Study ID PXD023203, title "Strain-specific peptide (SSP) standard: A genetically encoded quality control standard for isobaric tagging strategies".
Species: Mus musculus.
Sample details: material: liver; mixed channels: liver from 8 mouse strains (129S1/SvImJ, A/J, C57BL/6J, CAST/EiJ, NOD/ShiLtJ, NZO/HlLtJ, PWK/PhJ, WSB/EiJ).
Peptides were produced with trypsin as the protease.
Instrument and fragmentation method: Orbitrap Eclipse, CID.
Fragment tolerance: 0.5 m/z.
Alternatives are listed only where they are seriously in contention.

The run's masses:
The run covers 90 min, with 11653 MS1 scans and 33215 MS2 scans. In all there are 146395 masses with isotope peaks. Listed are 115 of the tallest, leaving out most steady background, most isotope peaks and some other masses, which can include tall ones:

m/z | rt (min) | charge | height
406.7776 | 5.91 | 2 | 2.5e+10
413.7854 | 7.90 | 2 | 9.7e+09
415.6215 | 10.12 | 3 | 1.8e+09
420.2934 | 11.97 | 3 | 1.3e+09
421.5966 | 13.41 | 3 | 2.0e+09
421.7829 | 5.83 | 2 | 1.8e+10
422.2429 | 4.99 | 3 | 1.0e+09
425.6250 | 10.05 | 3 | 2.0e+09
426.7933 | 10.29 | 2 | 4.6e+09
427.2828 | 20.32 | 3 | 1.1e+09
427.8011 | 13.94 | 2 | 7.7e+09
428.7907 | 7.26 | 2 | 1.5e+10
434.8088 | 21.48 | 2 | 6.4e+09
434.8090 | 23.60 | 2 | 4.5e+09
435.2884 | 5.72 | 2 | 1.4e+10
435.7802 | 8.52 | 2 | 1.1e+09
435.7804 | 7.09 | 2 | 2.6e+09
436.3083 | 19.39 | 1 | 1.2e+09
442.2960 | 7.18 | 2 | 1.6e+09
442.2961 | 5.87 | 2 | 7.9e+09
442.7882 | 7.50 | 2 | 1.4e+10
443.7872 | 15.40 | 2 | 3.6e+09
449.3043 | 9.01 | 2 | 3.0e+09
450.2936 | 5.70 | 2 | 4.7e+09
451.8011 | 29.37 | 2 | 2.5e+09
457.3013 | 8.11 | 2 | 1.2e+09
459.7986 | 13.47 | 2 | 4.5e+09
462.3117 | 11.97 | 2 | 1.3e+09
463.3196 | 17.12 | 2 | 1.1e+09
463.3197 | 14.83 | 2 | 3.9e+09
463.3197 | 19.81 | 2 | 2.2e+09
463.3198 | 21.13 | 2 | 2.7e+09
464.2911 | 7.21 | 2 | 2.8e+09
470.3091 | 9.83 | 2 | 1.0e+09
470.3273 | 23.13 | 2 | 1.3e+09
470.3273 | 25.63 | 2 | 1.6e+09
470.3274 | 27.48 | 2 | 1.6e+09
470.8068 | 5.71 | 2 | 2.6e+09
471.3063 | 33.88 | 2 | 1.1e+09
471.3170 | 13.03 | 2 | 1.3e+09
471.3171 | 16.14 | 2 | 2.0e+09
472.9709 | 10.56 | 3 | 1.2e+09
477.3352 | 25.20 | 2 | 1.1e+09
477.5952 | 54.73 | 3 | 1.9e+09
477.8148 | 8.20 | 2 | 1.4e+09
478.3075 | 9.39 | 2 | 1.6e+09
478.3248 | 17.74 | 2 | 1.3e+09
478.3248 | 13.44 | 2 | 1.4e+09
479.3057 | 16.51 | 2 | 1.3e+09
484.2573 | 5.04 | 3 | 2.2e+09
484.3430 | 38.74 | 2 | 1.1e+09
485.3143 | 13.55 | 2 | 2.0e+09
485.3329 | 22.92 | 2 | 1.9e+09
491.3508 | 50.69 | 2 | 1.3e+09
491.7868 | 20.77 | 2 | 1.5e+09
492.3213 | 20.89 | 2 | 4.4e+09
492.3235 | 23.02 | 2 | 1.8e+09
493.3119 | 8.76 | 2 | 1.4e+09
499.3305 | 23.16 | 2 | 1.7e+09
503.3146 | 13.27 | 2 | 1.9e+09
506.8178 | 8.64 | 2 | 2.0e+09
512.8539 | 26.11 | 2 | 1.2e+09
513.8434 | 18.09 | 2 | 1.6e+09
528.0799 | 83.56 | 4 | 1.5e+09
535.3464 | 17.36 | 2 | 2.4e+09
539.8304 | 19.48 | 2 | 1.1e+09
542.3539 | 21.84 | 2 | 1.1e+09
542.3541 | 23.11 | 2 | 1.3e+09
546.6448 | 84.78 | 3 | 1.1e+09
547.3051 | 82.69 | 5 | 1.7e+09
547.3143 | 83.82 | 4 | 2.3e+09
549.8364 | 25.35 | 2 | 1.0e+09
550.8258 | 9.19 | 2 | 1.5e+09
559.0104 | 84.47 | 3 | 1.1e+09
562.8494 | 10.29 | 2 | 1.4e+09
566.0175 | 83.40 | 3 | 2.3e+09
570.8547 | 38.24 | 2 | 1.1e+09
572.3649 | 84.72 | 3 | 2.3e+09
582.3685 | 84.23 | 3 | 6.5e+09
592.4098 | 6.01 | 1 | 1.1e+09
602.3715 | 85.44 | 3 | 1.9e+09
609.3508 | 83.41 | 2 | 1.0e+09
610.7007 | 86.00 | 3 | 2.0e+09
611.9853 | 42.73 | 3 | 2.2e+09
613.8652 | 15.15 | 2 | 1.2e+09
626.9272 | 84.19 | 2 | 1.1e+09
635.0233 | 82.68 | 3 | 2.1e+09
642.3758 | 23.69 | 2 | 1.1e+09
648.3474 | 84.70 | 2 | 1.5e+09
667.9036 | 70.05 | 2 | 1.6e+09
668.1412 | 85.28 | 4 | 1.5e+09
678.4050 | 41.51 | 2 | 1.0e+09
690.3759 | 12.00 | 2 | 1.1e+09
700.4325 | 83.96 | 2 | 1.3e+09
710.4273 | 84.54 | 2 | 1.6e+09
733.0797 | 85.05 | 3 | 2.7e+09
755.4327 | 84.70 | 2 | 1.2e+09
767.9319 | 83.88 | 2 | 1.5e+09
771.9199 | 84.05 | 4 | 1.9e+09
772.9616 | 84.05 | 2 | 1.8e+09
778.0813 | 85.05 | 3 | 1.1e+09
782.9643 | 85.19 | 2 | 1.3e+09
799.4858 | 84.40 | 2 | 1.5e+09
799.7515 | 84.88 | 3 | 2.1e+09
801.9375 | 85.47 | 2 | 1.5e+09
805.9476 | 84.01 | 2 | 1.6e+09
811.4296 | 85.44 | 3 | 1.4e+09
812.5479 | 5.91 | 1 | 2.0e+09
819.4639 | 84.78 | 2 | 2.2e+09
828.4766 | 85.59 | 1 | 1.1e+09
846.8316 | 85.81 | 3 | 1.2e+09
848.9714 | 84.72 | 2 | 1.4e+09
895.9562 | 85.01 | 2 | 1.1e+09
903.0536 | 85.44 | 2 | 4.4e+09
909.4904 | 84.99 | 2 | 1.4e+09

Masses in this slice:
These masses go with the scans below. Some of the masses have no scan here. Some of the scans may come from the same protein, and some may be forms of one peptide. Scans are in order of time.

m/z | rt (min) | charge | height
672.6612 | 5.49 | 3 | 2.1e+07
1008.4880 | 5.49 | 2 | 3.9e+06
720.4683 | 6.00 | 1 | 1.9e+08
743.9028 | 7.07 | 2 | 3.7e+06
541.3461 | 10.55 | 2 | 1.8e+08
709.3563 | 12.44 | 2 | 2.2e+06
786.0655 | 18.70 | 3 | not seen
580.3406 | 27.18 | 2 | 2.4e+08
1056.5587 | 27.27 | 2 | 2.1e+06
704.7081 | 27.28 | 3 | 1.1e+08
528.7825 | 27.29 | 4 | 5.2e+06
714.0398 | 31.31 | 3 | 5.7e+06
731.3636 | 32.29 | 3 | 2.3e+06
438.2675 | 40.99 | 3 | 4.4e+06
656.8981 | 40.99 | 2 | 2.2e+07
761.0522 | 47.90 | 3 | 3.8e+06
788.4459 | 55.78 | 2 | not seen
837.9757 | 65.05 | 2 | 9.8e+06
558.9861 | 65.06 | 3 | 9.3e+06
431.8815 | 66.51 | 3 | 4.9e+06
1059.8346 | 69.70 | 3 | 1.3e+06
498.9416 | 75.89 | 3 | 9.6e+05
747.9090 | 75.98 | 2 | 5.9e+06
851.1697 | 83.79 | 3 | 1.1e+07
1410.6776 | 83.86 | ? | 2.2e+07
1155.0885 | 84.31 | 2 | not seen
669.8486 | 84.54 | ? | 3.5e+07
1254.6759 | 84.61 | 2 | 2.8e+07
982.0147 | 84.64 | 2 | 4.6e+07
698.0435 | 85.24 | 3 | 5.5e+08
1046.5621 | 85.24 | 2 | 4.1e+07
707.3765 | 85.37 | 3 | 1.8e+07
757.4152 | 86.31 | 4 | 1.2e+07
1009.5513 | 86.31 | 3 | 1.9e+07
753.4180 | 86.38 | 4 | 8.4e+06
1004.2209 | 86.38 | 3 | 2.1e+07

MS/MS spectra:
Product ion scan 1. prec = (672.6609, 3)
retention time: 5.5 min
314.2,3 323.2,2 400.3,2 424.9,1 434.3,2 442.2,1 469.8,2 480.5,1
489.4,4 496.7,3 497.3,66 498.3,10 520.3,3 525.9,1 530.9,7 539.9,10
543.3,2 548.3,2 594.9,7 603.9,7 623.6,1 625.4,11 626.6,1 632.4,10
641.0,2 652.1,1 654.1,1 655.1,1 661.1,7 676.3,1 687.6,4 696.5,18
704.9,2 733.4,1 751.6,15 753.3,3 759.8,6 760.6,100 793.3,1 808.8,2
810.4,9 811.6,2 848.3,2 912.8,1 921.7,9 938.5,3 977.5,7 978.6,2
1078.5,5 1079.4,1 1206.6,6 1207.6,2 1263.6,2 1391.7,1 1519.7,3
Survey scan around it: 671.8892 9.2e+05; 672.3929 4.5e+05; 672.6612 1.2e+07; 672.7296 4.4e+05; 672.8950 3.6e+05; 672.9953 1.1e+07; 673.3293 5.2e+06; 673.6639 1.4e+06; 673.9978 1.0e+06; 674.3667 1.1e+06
Matches: {"[+304.2071]-ENQGDETQGQQPPQR": 0.99}
Fragment matches: 400.3: y3, 434.3: b1, 489.4: b6++, 497.3: y4, 498.3: y4 M+1, 530.9: b7-H2O++, 539.9: b7++, 548.3: b2, 594.9: b8-H2O++, 603.9: b8++, 625.4: y5, 626.6: y5 M+1, 632.4: b9++, 676.3: b3, 696.5: b10++, 733.4: b4, 751.6: b11-H2O++, 753.3: y6, 760.6: b11++, 810.4: y7, 811.6: y7 M+1, 921.7: b14++, 938.5: y8, 977.5: b6, 978.6: b6 M+1, 1078.5: b7, 1079.4: b7 M+1, 1206.6: b8, 1207.6: b8 M+1, 1263.6: b9, 1391.7: b10, 1519.7: b11

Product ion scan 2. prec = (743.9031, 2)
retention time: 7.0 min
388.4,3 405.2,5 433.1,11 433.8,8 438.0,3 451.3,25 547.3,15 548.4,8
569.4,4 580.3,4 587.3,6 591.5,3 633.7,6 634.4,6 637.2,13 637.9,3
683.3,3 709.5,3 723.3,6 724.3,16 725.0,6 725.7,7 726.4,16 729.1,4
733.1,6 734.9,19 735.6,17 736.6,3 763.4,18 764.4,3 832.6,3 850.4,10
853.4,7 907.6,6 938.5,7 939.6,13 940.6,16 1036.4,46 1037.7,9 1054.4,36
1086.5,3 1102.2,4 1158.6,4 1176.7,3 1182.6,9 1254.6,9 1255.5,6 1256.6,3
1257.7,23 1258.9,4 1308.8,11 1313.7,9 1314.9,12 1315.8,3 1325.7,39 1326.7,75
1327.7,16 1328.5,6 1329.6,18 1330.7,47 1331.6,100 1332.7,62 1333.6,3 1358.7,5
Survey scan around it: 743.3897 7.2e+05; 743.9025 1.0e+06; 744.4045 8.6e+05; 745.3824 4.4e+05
Matches: {"[+304.2071]-QNSESGEK[+304.2071]": 0.99}
Fragment matches: 405.2: a1, 433.1: b1, 451.3: y1, 547.3: b2, 580.3: y2, 634.4: b3, 637.2: y3, 724.3: y4, 734.9: precursor-H2O++, 763.4: b4, 764.4: b4 M+1, 850.4: b5, 853.4: y5, 940.6: y6, 1036.4: b7, 1054.4: y7

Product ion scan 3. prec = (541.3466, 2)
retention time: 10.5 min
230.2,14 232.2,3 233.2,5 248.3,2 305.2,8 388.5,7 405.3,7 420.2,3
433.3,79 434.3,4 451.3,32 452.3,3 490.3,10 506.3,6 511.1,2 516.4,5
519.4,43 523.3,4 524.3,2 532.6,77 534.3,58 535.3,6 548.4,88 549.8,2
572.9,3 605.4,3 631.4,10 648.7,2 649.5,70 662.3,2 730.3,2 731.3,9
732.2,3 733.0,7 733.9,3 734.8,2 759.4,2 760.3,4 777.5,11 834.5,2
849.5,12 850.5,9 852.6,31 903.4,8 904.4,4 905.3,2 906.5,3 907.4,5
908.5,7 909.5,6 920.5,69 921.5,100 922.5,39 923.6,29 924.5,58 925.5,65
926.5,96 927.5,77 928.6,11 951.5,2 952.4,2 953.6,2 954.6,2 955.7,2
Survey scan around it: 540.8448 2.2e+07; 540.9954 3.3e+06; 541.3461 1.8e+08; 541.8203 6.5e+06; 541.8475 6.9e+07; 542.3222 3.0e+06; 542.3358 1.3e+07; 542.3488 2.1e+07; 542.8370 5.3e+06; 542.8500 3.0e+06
Matches: unassigned

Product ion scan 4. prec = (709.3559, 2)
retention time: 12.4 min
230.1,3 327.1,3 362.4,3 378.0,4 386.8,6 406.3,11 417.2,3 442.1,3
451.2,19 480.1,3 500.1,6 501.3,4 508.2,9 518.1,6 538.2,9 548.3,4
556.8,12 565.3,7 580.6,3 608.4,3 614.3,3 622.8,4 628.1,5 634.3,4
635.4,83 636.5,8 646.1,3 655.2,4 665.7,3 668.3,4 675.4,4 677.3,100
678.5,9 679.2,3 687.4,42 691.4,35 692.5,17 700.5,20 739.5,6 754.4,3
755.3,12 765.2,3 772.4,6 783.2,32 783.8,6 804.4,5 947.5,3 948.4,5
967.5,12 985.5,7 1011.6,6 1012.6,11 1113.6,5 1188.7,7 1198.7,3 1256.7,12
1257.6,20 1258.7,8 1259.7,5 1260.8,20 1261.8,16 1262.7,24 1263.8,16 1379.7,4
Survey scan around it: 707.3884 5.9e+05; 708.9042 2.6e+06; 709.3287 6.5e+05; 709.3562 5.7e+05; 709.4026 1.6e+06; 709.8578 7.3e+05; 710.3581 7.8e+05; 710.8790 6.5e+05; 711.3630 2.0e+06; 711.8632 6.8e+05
Matches: {"[+42.0106]-MDQTQHPSK[+304.2071]": 0.99}
Fragment matches: 386.8: y4++, 417.2: b3, 451.2: y1, 500.1: b4-H2O, 518.1: b4, 538.2: y2, 565.3: y7++, 622.8: y8++, 628.1: b5-H2O, 635.4: y3, 636.5: y3 M+1, 646.1: b5, 700.5: precursor-H2O++, 754.4: y4-H2O, 755.3: y4-NH3, 765.2: b6-H2O, 772.4: y4, 783.2: b6, 967.5: b8

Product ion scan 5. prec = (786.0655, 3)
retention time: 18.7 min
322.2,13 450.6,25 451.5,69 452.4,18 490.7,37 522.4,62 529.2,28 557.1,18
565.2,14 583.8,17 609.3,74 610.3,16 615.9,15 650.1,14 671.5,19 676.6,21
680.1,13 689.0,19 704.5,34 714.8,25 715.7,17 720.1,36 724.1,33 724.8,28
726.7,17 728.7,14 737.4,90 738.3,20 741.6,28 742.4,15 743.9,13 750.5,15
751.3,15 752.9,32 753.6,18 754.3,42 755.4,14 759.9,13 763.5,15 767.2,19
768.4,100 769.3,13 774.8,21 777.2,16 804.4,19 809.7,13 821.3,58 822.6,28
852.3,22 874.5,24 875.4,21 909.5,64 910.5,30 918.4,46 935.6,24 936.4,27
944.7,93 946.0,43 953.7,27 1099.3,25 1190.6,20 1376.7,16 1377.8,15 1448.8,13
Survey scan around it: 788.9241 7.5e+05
Matches: {"[+304.2071]-AGGTETPSANGEAGGGESAK[+304.2071]": 0.99}
Fragment matches: 451.5: y1, 452.4: y1 M+1, 490.7: y8++, 522.4: y2, 583.8: y10++, 609.3: y3, 610.3: y3 M+1, 676.6: y12++, 689.0: b12++, 720.1: y13++ or b5, 724.1: b13++, 743.9: b14-H2O++, 752.9: b14++, 768.4: y14++, 821.3: b6, 852.3: y6, 874.5: b17++ or y16-H2O++, 909.5: y7, 910.5: y7 M+1, 918.4: b7 or b18++, 944.7: b19-H2O++, 1190.6: b10, 1376.7: b12, 1377.8: b12 M+1

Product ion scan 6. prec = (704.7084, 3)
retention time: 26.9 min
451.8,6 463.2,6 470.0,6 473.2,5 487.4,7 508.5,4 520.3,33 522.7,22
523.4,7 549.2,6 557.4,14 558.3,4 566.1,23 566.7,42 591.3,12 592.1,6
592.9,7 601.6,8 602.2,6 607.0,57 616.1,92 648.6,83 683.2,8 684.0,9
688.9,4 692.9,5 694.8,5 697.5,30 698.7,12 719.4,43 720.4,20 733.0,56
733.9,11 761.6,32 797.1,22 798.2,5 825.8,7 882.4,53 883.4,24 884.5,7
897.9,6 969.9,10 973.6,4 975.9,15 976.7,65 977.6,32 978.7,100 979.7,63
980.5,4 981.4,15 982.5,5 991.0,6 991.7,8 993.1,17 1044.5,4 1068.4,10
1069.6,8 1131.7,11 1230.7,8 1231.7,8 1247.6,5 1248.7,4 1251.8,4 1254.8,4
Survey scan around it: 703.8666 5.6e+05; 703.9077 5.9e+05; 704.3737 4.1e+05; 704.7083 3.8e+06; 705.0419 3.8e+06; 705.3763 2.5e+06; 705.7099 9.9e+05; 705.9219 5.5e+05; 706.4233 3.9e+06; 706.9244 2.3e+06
Matches: {"[+304.2071]-VRPASSAASVYAGAGGSGSR": 0.99}
Fragment matches: 451.8: b6++, 463.2: y5, 487.4: b7++, 520.3: y6, 522.7: b8++, 591.3: y7, 592.1: y7 M+1, 607.0: b10-H2O++, 616.1: b10++, 684.0: y16-H2O++, 692.9: y16++, 697.5: b11++, 719.4: y9, 720.4: y9 M+1, 733.0: b12++, 761.6: b13++, 797.1: b14++, 882.4: y10, 883.4: y10 M+1, 969.9: b19++, 973.6: b7, 981.4: y11, 982.5: y11 M+1, 1044.5: b8, 1068.4: y12, 1069.6: y12 M+1, 1131.7: b9, 1230.7: b10, 1231.7: b10 M+1

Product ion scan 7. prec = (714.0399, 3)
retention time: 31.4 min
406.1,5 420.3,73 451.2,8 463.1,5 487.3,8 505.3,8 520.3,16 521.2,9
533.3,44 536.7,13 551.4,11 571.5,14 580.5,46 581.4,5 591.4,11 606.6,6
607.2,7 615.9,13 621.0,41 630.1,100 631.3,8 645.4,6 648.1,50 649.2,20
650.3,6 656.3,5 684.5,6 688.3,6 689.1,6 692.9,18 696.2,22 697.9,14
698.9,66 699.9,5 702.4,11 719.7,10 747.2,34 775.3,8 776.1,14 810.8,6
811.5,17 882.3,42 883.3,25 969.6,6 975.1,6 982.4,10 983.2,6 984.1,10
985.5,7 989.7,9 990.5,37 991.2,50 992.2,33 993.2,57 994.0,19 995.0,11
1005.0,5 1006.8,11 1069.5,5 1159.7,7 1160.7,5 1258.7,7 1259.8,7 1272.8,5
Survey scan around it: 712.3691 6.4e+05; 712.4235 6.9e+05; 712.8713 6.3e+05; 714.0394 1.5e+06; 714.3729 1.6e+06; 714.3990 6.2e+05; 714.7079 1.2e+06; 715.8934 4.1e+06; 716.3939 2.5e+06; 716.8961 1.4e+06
Matches: {"[+304.2071]-VRPAS[+27.9949]SAASVYAGAGGSGSR": 0.40, "[+304.2071]-VRPASS[+27.9949]AASVYAGAGGSGSR": 0.15, "[+304.2071]-VRPASSAAS[+27.9949]VYAGAGGSGSR": 0.10, "something else": 0.35}
The doubt is over which residue is modified.
Fragment matches (best match): 406.1: y4, 463.1: y5, 520.3: y6, 536.7: b8++, 580.5: b9++, 591.4: y7, 621.0: b10-H2O++, 630.1: b10++, 648.1: y8, 697.9: y16-H2O++, 702.4: b11-H2O++ or y9-NH3, 747.2: b12++, 775.3: b13++, 810.8: b14++, 882.3: y10, 883.3: y10 M+1, 1159.7: b9, 1160.7: b9 M+1, 1258.7: b10, 1259.8: b10 M+1

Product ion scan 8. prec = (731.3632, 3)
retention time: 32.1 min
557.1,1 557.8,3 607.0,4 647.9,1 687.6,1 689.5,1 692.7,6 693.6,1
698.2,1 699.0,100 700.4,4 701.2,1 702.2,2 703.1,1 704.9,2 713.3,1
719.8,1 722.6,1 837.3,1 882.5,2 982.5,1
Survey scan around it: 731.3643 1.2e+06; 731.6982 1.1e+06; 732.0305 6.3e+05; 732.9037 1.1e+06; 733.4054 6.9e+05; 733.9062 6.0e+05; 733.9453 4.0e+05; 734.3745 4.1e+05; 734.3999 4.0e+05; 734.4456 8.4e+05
Matches: {"[+304.2071]-VRPASS[+79.9663]AASVYAGAGGSGSR": 0.25, "[+304.2071]-VRPASSAAS[+79.9663]VYAGAGGSGSR": 0.25, "[+304.2071]-VRPAS[+79.9663]SAASVYAGAGGSGSR": 0.20, "something else": 0.30}
The doubt is over which residue is modified.
Fragment matches (best match): 557.8: b9-H3PO4++, 607.0: b10-H3PO4++, 699.0: precursor-H3PO4+++, 700.4: a4, 702.2: y9-NH3, 703.1: y9-NH3 M+1

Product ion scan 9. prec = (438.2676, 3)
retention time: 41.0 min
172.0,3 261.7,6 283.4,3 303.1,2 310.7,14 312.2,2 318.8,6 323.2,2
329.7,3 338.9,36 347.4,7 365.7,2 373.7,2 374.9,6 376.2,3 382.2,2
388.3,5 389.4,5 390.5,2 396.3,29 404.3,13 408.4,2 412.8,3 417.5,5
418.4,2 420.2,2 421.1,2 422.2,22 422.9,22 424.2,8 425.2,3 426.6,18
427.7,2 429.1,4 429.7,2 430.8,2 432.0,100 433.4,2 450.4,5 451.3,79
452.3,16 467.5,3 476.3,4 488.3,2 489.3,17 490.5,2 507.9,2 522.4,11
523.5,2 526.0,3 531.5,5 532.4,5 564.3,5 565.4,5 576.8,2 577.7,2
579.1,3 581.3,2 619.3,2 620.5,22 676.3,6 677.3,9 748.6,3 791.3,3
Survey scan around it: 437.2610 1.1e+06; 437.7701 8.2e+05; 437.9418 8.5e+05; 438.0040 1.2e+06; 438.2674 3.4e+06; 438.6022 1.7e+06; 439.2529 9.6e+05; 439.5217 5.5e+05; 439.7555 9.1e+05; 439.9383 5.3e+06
Matches: {"[+304.2071]-MLAGNAK[+304.2071]": 0.90}
Fragment matches: 310.7: b3++, 338.9: b4++ or y4-NH3++, 347.4: y4++, 396.3: b5++, 422.9: b6-H2O++, 432.0: b6++, 451.3: y1, 452.3: y1 M+1, 522.4: y2, 523.5: y2 M+1, 620.5: b3, 677.3: b4, 791.3: b5

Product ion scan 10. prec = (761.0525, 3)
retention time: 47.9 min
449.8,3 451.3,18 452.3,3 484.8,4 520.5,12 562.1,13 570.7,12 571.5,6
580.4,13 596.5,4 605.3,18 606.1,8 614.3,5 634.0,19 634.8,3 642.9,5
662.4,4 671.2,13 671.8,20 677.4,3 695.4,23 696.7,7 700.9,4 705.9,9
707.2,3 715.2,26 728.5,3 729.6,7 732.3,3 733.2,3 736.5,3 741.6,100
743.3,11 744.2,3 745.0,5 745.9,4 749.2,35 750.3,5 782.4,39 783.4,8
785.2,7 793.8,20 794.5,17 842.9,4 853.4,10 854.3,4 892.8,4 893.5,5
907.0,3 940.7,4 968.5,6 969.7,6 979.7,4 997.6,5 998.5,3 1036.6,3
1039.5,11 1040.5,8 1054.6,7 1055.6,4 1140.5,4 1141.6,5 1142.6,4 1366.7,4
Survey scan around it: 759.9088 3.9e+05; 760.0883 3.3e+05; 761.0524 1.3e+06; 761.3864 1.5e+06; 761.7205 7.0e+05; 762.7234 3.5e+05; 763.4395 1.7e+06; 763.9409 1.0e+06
Matches: {"[+304.2071]-GTSFEAAATSGGSASS[+27.9949]EK[+304.2071]": 0.90}
Fragment matches: 451.3: y1, 452.3: y1 M+1, 520.5: b8++, 570.7: b9++, 580.4: y2, 605.3: b10-H2O++, 614.3: b10++, 634.0: b11-H2O++, 642.9: b11++, 671.2: b12++, 677.4: y3-H2O, 695.4: y3, 705.9: b13-H2O++, 715.2: b13++, 728.5: y13++, 741.6: b14-H2O++, 782.4: y4, 783.4: y4 M+1, 793.8: b15++, 853.4: y5, 854.3: y5 M+1, 968.5: b7, 997.6: y7, 998.5: y7 M+1, 1036.6: y8-H2O, 1039.5: b8, 1040.5: b8 M+1, 1054.6: y8, 1055.6: y8 M+1, 1140.5: b9, 1141.6: y9, 1142.6: y9 M+1, 1366.7: y12-H2O

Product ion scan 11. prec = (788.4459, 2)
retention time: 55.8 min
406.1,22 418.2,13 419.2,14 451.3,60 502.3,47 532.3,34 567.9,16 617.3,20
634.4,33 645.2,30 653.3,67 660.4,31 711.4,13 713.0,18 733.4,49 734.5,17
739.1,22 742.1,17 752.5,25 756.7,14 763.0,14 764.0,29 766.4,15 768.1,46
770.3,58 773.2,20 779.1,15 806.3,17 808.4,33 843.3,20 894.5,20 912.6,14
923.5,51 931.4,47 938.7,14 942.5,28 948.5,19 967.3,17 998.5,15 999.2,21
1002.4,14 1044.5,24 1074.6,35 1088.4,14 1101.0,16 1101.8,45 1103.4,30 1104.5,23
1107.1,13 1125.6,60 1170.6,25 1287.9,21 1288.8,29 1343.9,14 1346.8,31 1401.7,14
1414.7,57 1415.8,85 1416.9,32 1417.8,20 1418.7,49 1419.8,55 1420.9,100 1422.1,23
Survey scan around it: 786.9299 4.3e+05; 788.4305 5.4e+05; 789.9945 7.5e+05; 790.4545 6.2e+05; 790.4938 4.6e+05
Matches: {"[+304.2071]-NIIYDSDK[+304.2071]": 0.99}
Fragment matches: 419.2: b1, 451.3: y1, 532.3: b2, 617.3: a3, 645.2: b3, 653.3: y3, 808.4: b4, 923.5: b5, 931.4: y5, 1044.5: y6, 1125.6: b7

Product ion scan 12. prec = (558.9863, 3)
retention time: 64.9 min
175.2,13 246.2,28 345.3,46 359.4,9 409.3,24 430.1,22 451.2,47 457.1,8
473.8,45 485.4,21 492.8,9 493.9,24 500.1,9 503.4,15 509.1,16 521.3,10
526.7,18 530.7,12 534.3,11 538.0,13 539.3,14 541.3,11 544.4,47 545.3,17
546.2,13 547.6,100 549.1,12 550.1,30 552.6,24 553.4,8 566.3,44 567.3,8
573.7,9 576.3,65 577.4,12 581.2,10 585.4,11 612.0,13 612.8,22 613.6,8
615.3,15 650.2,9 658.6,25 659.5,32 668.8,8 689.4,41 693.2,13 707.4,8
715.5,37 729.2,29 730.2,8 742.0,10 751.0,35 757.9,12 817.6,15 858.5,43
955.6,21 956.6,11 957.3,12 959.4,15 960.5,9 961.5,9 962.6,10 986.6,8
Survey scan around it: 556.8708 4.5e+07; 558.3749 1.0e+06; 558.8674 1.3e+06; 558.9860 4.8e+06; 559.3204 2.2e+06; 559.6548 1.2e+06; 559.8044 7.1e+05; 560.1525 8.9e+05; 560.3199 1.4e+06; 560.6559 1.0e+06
Matches: {"[+304.2071]-SLAIQENANALAR": 0.99}
Fragment matches: 175.2: y1, 246.2: y2, 430.1: y4 or y8++, 473.8: b6++, 493.9: y9++, 530.7: b7++, 544.4: y5, 545.3: y5 M+1, 566.3: b8++, 576.3: b3, 577.4: b3 M+1, 615.3: y6, 689.4: b4, 715.5: b11++, 729.2: y7, 730.2: y7 M+1, 742.0: b12-H2O++, 751.0: b12++, 817.6: b5, 858.5: y8, 986.6: y9

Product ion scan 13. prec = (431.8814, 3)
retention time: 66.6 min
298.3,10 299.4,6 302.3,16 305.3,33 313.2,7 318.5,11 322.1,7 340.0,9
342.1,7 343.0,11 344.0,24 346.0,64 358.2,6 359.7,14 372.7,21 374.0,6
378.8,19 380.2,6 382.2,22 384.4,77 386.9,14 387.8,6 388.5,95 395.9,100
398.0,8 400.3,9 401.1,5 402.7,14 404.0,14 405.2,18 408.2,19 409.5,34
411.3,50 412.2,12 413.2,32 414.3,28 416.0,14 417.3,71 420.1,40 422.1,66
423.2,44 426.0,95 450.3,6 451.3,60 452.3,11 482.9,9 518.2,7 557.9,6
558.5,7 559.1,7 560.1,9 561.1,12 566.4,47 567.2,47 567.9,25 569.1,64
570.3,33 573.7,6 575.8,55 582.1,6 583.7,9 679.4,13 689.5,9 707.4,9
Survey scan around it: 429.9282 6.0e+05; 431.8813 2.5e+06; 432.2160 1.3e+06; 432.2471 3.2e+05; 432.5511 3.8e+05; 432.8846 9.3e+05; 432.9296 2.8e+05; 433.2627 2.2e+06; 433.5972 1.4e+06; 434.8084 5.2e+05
Matches: unknown

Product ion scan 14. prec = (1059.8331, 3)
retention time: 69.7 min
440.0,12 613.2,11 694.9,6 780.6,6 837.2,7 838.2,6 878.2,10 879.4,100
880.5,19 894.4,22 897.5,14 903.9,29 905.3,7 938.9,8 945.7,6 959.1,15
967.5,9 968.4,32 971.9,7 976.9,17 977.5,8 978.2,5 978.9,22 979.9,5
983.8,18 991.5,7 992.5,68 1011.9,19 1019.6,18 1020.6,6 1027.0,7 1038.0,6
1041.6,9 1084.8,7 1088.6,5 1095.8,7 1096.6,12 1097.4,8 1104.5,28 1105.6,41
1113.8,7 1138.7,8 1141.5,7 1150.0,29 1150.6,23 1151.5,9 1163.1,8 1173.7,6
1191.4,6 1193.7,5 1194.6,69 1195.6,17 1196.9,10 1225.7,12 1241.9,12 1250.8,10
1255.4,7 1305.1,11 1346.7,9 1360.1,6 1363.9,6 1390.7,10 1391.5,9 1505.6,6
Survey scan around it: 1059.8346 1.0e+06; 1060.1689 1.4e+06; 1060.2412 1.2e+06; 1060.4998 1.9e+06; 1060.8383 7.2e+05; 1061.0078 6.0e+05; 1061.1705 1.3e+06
Matches: {"[+304.2071]-FTDEGNPEPVNNNGYSC[+57.0215]VPSDEK[+304.2071]": 0.99}
Fragment matches: 694.9: y9++, 780.6: y11++, 879.4: y5, 880.5: y5 M+1, 894.4: y13++, 968.4: b6, 976.9: b15++, 992.5: y15++, 1096.6: y17-H2O++, 1105.6: y17++, 1138.7: y7, 1150.0: b18++, 1194.6: b8, 1195.6: b8 M+1, 1225.7: y8, 1390.7: b10, 1391.5: b10 M+1

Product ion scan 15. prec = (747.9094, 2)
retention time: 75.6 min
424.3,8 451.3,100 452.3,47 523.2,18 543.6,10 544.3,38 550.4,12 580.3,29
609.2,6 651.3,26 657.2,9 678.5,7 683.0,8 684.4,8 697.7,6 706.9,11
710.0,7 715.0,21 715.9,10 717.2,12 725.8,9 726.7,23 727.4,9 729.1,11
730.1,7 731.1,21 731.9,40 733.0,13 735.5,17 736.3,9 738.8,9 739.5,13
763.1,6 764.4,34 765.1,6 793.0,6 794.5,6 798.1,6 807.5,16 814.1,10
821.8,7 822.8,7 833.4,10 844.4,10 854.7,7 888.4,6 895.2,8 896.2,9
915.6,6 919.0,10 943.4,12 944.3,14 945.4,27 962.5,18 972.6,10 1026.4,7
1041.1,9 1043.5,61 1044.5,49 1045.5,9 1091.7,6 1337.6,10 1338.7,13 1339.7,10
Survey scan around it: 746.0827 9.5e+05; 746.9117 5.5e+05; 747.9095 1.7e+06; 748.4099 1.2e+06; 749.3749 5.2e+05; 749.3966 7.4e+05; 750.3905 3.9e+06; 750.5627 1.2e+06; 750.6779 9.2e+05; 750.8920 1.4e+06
Matches: {"[+304.2071]-MSQYTEK[+304.2071]": 0.90}
Fragment matches: 451.3: y1, 523.2: b2, 580.3: y2, 651.3: b3, 738.8: precursor-H2O++, 844.4: y4, 915.6: b5, 972.6: y5, 1026.4: b6-H2O

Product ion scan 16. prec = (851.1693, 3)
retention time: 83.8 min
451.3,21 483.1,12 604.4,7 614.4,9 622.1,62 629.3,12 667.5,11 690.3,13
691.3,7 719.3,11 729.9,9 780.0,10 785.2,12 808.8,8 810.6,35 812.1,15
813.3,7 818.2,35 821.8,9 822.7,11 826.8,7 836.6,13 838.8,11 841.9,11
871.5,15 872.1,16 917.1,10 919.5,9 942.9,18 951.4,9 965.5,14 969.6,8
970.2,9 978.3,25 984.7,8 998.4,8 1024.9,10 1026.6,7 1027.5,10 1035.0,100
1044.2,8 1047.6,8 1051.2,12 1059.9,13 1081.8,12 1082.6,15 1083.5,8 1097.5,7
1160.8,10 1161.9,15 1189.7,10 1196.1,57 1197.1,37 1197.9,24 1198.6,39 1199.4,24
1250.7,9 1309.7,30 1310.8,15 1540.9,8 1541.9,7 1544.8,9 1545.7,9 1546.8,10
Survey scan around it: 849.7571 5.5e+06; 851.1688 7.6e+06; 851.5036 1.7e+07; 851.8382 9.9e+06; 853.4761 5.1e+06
Matches: {"[+304.2071]-ESVVFVQTDK[+304.2071]PVYK[+304.2071]": 0.99}
Fragment matches: 451.3: y1, 614.4: y2, 622.1: y5++, 719.3: b4, 729.9: y7++, 785.2: y8-H2O++, 810.6: y4, 871.5: b10++, 917.1: y10++, 965.5: b6, 969.6: b12++, 1059.9: y13++, 1309.7: b9, 1310.8: b9 M+1

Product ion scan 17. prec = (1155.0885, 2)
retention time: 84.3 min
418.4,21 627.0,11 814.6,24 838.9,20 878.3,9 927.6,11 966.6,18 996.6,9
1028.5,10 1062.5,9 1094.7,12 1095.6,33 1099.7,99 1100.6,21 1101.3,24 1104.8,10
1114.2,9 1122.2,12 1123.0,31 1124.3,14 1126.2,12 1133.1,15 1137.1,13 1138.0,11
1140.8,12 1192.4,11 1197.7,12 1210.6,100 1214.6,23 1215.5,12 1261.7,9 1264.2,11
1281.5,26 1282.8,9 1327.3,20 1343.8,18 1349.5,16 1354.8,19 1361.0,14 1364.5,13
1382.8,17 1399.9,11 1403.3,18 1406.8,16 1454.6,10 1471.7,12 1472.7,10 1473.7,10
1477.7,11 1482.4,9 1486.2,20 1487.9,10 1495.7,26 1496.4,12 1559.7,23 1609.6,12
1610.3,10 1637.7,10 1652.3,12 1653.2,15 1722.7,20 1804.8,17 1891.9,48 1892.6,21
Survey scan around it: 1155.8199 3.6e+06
Matches: {"[+304.2071]-LSGGMSEEDATLNLNAINR": 0.99}
Fragment matches: 418.4: b1, 814.6: y7, 927.6: y8, 966.6: b7, 1028.5: y9, 1095.6: b8, 1099.7: y10, 1100.6: y10 M+1, 1197.7: y11-NH3, 1210.6: b9, 1214.6: y11, 1215.5: y11 M+1, 1281.5: b10, 1343.8: y12, 1364.5: b11-H2O, 1382.8: b11, 1477.7: b12-H2O, 1495.7: b12, 1559.7: y14, 1804.8: y17, 1891.9: y18

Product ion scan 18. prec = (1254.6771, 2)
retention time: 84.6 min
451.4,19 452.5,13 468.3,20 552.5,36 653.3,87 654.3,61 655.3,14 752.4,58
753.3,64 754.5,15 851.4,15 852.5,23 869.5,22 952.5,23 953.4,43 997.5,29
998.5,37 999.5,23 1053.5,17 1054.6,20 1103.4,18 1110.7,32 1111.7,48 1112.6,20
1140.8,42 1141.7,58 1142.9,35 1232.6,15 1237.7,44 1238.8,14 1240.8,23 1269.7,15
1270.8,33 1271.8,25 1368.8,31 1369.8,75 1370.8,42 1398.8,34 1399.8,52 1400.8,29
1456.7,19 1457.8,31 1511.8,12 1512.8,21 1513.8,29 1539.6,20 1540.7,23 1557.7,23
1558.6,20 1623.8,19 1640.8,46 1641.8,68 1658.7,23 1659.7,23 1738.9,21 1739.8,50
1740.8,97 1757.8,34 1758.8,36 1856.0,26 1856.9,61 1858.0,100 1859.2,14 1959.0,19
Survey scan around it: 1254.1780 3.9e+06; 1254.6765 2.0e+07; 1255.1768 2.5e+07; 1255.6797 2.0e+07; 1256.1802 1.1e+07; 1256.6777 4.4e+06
Matches: {"[+304.2071]-YWSQQIEESTTVVTTK[+304.2071]": 0.99}
Fragment matches: 451.4: y1, 468.3: b1, 552.5: y2, 653.3: y3, 752.4: y4, 851.4: b4-H2O or y5, 852.5: b4-NH3, 869.5: b4, 952.5: y6, 997.5: b5, 1053.5: y7, 1110.7: b6, 1140.8: y8, 1269.7: y9, 1368.8: b8, 1398.8: y10, 1511.8: y11, 1738.9: b12-H2O, 1856.0: b13

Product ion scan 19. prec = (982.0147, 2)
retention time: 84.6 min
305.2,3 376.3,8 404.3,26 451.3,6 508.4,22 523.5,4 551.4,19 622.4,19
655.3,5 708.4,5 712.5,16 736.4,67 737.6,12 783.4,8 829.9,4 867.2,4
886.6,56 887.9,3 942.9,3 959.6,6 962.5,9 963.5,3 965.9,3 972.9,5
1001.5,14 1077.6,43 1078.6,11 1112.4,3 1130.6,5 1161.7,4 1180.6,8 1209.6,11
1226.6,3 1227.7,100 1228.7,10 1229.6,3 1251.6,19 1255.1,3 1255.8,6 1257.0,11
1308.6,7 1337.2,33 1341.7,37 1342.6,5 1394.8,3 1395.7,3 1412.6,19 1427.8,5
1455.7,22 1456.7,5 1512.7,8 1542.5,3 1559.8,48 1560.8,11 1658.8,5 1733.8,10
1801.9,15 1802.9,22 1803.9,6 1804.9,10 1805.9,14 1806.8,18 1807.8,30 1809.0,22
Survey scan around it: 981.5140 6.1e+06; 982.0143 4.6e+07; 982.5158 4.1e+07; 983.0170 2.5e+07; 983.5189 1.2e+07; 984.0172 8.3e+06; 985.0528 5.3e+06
Matches: {"[+304.2071]-VFANPEDCAGFGK[+304.2071]": 0.99}
Fragment matches: 376.3: a1, 404.3: b1, 451.3: y1, 508.4: y2, 523.5: a2, 551.4: b2, 622.4: b3, 655.3: y3, 708.4: a4, 712.5: y4, 736.4: b4, 737.6: b4 M+1, 783.4: y5, 886.6: y6, 962.5: b6, 963.5: b6 M+1, 972.9: precursor-H2O++, 1001.5: y7, 1077.6: b7, 1078.6: b7 M+1, 1130.6: y8, 1180.6: b8, 1209.6: y9-H2O, 1227.7: y9, 1228.7: y9 M+1, 1251.6: b9, 1308.6: b10, 1341.7: y10, 1342.6: y10 M+1, 1394.8: y11-H2O, 1412.6: y11, 1427.8: a11, 1455.7: b11, 1456.7: b11 M+1, 1512.7: b12, 1559.8: y12, 1560.8: y12 M+1

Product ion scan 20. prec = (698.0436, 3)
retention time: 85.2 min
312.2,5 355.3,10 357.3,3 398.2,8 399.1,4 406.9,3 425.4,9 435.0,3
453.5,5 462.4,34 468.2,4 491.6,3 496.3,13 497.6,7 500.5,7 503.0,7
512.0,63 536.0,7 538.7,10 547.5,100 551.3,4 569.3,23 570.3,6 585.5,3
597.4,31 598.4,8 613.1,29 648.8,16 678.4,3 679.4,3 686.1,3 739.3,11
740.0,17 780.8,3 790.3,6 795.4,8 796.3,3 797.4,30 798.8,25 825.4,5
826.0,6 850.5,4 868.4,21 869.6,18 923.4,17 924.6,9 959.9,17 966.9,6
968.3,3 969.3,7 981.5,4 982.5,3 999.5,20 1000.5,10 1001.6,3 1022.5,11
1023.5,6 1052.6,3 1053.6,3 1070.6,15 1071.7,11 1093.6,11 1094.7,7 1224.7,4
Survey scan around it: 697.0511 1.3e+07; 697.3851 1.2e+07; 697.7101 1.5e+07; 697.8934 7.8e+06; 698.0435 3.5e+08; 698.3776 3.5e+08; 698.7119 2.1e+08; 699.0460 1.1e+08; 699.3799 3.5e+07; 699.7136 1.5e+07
Matches: {"[+304.2071]-YTPEQVAMATVTALHR": 0.99}
Fragment matches: 312.2: y2, 425.4: y3, 435.0: y8++, 462.4: b5++, 468.2: b1, 496.3: y4, 512.0: b6++, 536.0: y10++, 547.5: b7++, 551.3: b2-H2O, 569.3: b2, 570.3: b2 M+1, 585.5: y11++, 597.4: y5, 598.4: y5 M+1, 613.1: b8++, 678.4: y6-H2O, 679.4: y6-NH3, 795.4: b4, 796.3: b4 M+1, 797.4: y7, 798.8: b12++, 825.4: b13-H2O++, 850.5: y8-H2O, 868.4: y8, 923.4: b5, 924.6: b5 M+1, 959.9: b15++, 981.5: y9-H2O, 999.5: y9, 1000.5: y9 M+1, 1022.5: b6, 1023.5: b6 M+1, 1052.6: y10-H2O, 1070.6: y10, 1071.7: y10 M+1, 1093.6: b7, 1094.7: b7 M+1, 1224.7: b8

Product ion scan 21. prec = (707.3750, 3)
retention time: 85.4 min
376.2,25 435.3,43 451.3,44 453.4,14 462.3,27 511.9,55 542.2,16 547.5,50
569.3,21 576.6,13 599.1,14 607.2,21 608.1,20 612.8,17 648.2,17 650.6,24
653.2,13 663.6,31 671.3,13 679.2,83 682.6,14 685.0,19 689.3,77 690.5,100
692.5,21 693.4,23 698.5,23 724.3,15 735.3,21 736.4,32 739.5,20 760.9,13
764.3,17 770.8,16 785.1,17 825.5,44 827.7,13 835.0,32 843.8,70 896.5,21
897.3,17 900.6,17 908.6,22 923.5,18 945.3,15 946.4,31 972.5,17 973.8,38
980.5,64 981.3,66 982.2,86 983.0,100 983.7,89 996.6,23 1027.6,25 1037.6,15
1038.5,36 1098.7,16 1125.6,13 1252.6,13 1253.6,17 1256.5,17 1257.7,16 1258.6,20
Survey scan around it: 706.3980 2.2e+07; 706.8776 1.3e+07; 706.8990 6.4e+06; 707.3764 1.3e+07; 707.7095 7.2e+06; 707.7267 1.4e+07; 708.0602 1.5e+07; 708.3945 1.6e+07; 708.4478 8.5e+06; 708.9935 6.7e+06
Matches: {"[+304.2071]-YTPEQVAMATVT[+27.9949]ALHR": 0.30, "something else": 0.70}
Fragment matches: 569.3: b2, 612.8: b8++, 648.2: b9++ or b3-H2O, 663.6: y12++, 724.3: y6, 739.5: b11-H2O++, 825.5: y7, 896.5: y8, 923.5: b5, 973.8: b15++, 1027.6: y9, 1098.7: y10

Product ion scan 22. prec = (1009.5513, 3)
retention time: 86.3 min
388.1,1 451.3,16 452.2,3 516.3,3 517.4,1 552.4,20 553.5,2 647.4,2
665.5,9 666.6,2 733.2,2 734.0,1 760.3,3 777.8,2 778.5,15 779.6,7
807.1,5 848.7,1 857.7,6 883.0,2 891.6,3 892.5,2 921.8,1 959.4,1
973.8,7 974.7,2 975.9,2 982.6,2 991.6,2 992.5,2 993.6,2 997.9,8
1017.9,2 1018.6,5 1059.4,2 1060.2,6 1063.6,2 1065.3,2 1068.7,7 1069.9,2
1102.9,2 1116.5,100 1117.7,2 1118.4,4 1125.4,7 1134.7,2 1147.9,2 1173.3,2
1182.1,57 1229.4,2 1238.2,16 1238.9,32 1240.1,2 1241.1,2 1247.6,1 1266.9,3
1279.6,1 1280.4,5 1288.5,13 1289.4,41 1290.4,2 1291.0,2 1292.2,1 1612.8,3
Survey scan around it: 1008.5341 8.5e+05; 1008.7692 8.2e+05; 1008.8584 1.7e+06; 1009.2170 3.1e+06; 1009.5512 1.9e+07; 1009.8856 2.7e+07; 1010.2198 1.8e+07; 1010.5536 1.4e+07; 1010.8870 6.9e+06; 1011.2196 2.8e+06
Matches: {"[+304.2071]-QLMDNEVLM[+15.9949]AFTSYATIILTK[+304.2071]": 0.98}
Fragment matches: 451.3: y1, 452.2: y1 M+1, 552.4: y2, 553.5: y2 M+1, 647.4: y3-H2O, 665.5: y3, 666.6: y3 M+1, 778.5: y4, 779.6: y4 M+1, 807.1: b11++, 891.6: y5, 982.6: b14++, 1017.9: b15++, 1063.6: y7, 1068.7: b16++, 1116.5: b7-H2O or b17-H2O++, 1118.4: y17++, 1182.1: b18++, 1238.2: b19++, 1247.6: b8, 1288.5: b20++, 1612.8: b11

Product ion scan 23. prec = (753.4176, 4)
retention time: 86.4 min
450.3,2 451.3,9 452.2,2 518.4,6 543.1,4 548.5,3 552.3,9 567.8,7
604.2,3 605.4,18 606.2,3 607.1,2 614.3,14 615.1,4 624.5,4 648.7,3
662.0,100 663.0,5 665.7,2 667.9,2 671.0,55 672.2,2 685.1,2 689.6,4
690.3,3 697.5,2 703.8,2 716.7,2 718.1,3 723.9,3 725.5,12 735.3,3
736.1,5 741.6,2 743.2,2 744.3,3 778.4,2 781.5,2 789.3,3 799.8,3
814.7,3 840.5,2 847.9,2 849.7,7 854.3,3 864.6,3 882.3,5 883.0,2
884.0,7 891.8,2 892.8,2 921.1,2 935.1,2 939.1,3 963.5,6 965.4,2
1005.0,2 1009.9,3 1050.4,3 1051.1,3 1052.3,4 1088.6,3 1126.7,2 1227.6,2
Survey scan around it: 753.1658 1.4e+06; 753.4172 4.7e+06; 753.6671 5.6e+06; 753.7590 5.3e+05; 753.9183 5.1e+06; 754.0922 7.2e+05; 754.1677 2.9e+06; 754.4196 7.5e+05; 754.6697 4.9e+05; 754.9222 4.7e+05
Against scan 22, this peptide measures about 15.99 Da lighter. The peaks in common include scan 22's y1, y2 and y4.
Matches: {"[+304.2071]-QLMDNEVLMAFTSYATIILTK[+304.2071]": 0.90}
Fragment matches: 451.3: y1, 452.2: y1 M+1, 552.3: y2, 614.3: y8++, 725.5: b10++, 778.4: y4, 781.5: y11++, 939.1: y14++

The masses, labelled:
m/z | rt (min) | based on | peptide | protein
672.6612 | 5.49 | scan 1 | [+304.2071]-ENQGDETQGQQPPQR | Ybx1
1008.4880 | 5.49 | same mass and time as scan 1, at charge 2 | [+304.2071]-ENQGDETQGQQPPQR | Ybx1
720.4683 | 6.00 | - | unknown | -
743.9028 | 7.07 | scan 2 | [+304.2071]-QNSESGEK[+304.2071] | Ybx1
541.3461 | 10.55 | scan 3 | unknown | -
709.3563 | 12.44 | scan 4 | [+42.0106]-MDQTQHPSK[+304.2071] | Slco1b2
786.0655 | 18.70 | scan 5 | [+304.2071]-AGGTETPSANGEAGGGESAK[+304.2071] | Dnajb12
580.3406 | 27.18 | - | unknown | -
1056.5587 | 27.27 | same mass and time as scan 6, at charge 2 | [+304.2071]-VRPASSAASVYAGAGGSGSR | Krt18 (or a close relative)
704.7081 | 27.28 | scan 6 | [+304.2071]-VRPASSAASVYAGAGGSGSR | Krt18 (or a close relative)
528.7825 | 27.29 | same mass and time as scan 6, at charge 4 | [+304.2071]-VRPASSAASVYAGAGGSGSR | Krt18 (or a close relative)
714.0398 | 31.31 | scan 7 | [+304.2071]-VRPAS[+27.9949]SAASVYAGAGGSGSR (only a guess) | Krt18 (or a close relative), if the peptide is right
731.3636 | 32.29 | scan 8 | [+304.2071]-VRPASS[+79.9663]AASVYAGAGGSGSR (only a guess) | Krt18 (or a close relative), if the peptide is right
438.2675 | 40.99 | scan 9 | [+304.2071]-MLAGNAK[+304.2071] | Abcb4
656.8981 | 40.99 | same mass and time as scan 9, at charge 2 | [+304.2071]-MLAGNAK[+304.2071] | Abcb4
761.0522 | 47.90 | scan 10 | [+304.2071]-GTSFEAAATSGGSASS[+27.9949]EK[+304.2071] | Etfa
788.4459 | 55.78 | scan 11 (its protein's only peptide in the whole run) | [+304.2071]-NIIYDSDK[+304.2071] | Etnk2 (rests on one peptide)
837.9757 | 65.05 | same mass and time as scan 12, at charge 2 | [+304.2071]-SLAIQENANALAR | Aldob
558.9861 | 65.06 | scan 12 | [+304.2071]-SLAIQENANALAR | Aldob
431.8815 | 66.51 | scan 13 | unknown | -
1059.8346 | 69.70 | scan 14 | [+304.2071]-FTDEGNPEPVNNNGYSC[+57.0215]VPSDEK[+304.2071] | Slco1b2
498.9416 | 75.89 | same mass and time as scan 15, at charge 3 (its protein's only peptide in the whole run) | [+304.2071]-MSQYTEK[+304.2071] | Pja2 (rests on one peptide)
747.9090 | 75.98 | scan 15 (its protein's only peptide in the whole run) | [+304.2071]-MSQYTEK[+304.2071] | Pja2 (rests on one peptide)
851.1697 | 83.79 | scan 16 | [+304.2071]-ESVVFVQTDK[+304.2071]PVYK[+304.2071] | Mug1 (or a close relative)
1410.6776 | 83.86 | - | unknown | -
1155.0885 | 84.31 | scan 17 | [+304.2071]-LSGGMSEEDATLNLNAINR | Aldob
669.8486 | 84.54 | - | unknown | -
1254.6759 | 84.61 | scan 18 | [+304.2071]-YWSQQIEESTTVVTTK[+304.2071] | Krt18 (or a close relative)
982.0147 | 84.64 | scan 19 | [+304.2071]-VFANPEDCAGFGK[+304.2071] | Mgst1
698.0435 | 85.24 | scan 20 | [+304.2071]-YTPEQVAMATVTALHR | Aldob
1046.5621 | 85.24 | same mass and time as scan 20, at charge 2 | [+304.2071]-YTPEQVAMATVTALHR | Aldob
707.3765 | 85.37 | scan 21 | [+304.2071]-YTPEQVAMATVT[+27.9949]ALHR (only a guess) | Aldob, if the peptide is right
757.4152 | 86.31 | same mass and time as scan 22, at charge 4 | [+304.2071]-QLMDNEVLM[+15.9949]AFTSYATIILTK[+304.2071] | Mgst1
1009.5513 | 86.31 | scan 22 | [+304.2071]-QLMDNEVLM[+15.9949]AFTSYATIILTK[+304.2071] | Mgst1
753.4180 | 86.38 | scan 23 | [+304.2071]-QLMDNEVLMAFTSYATIILTK[+304.2071] | Mgst1
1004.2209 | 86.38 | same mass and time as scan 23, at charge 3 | [+304.2071]-QLMDNEVLMAFTSYATIILTK[+304.2071] | Mgst1

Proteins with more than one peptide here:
- Scans 1 and 2: 2 peptides of Y-box-binding protein 1 (Ybx1, P62960). These scans cover residues 161-168 and 263-277 of its 322 residues.
- Scans 4 and 14: 2 peptides of Solute carrier organic anion transporter family member 1B2 (Slco1b2, Q9JJL3). These scans cover residues 1-9 and 661-683 of its 689 residues.
- Scans 6 and 18: 2 peptides of Keratin, type I cytoskeletal 18 (Krt18, P05784). These scans cover residues 27-46 and 263-278 of its 423 residues. Scans 7 and 8 may belong here too.
- Scans 12, 17 and 20: 3 peptides of Fructose-bisphosphate aldolase B (Aldob, Q91Y97). These scans cover residues 161-173, 244-259 and 271-289 of its 364 residues. Scan 21 may belong here too.
- Scans 19, 22 and 23: 2 peptides of Microsomal glutathione S-transferase 1 (Mgst1, Q91VS7). These scans cover residues 6-26 and 43-55 of its 155 residues.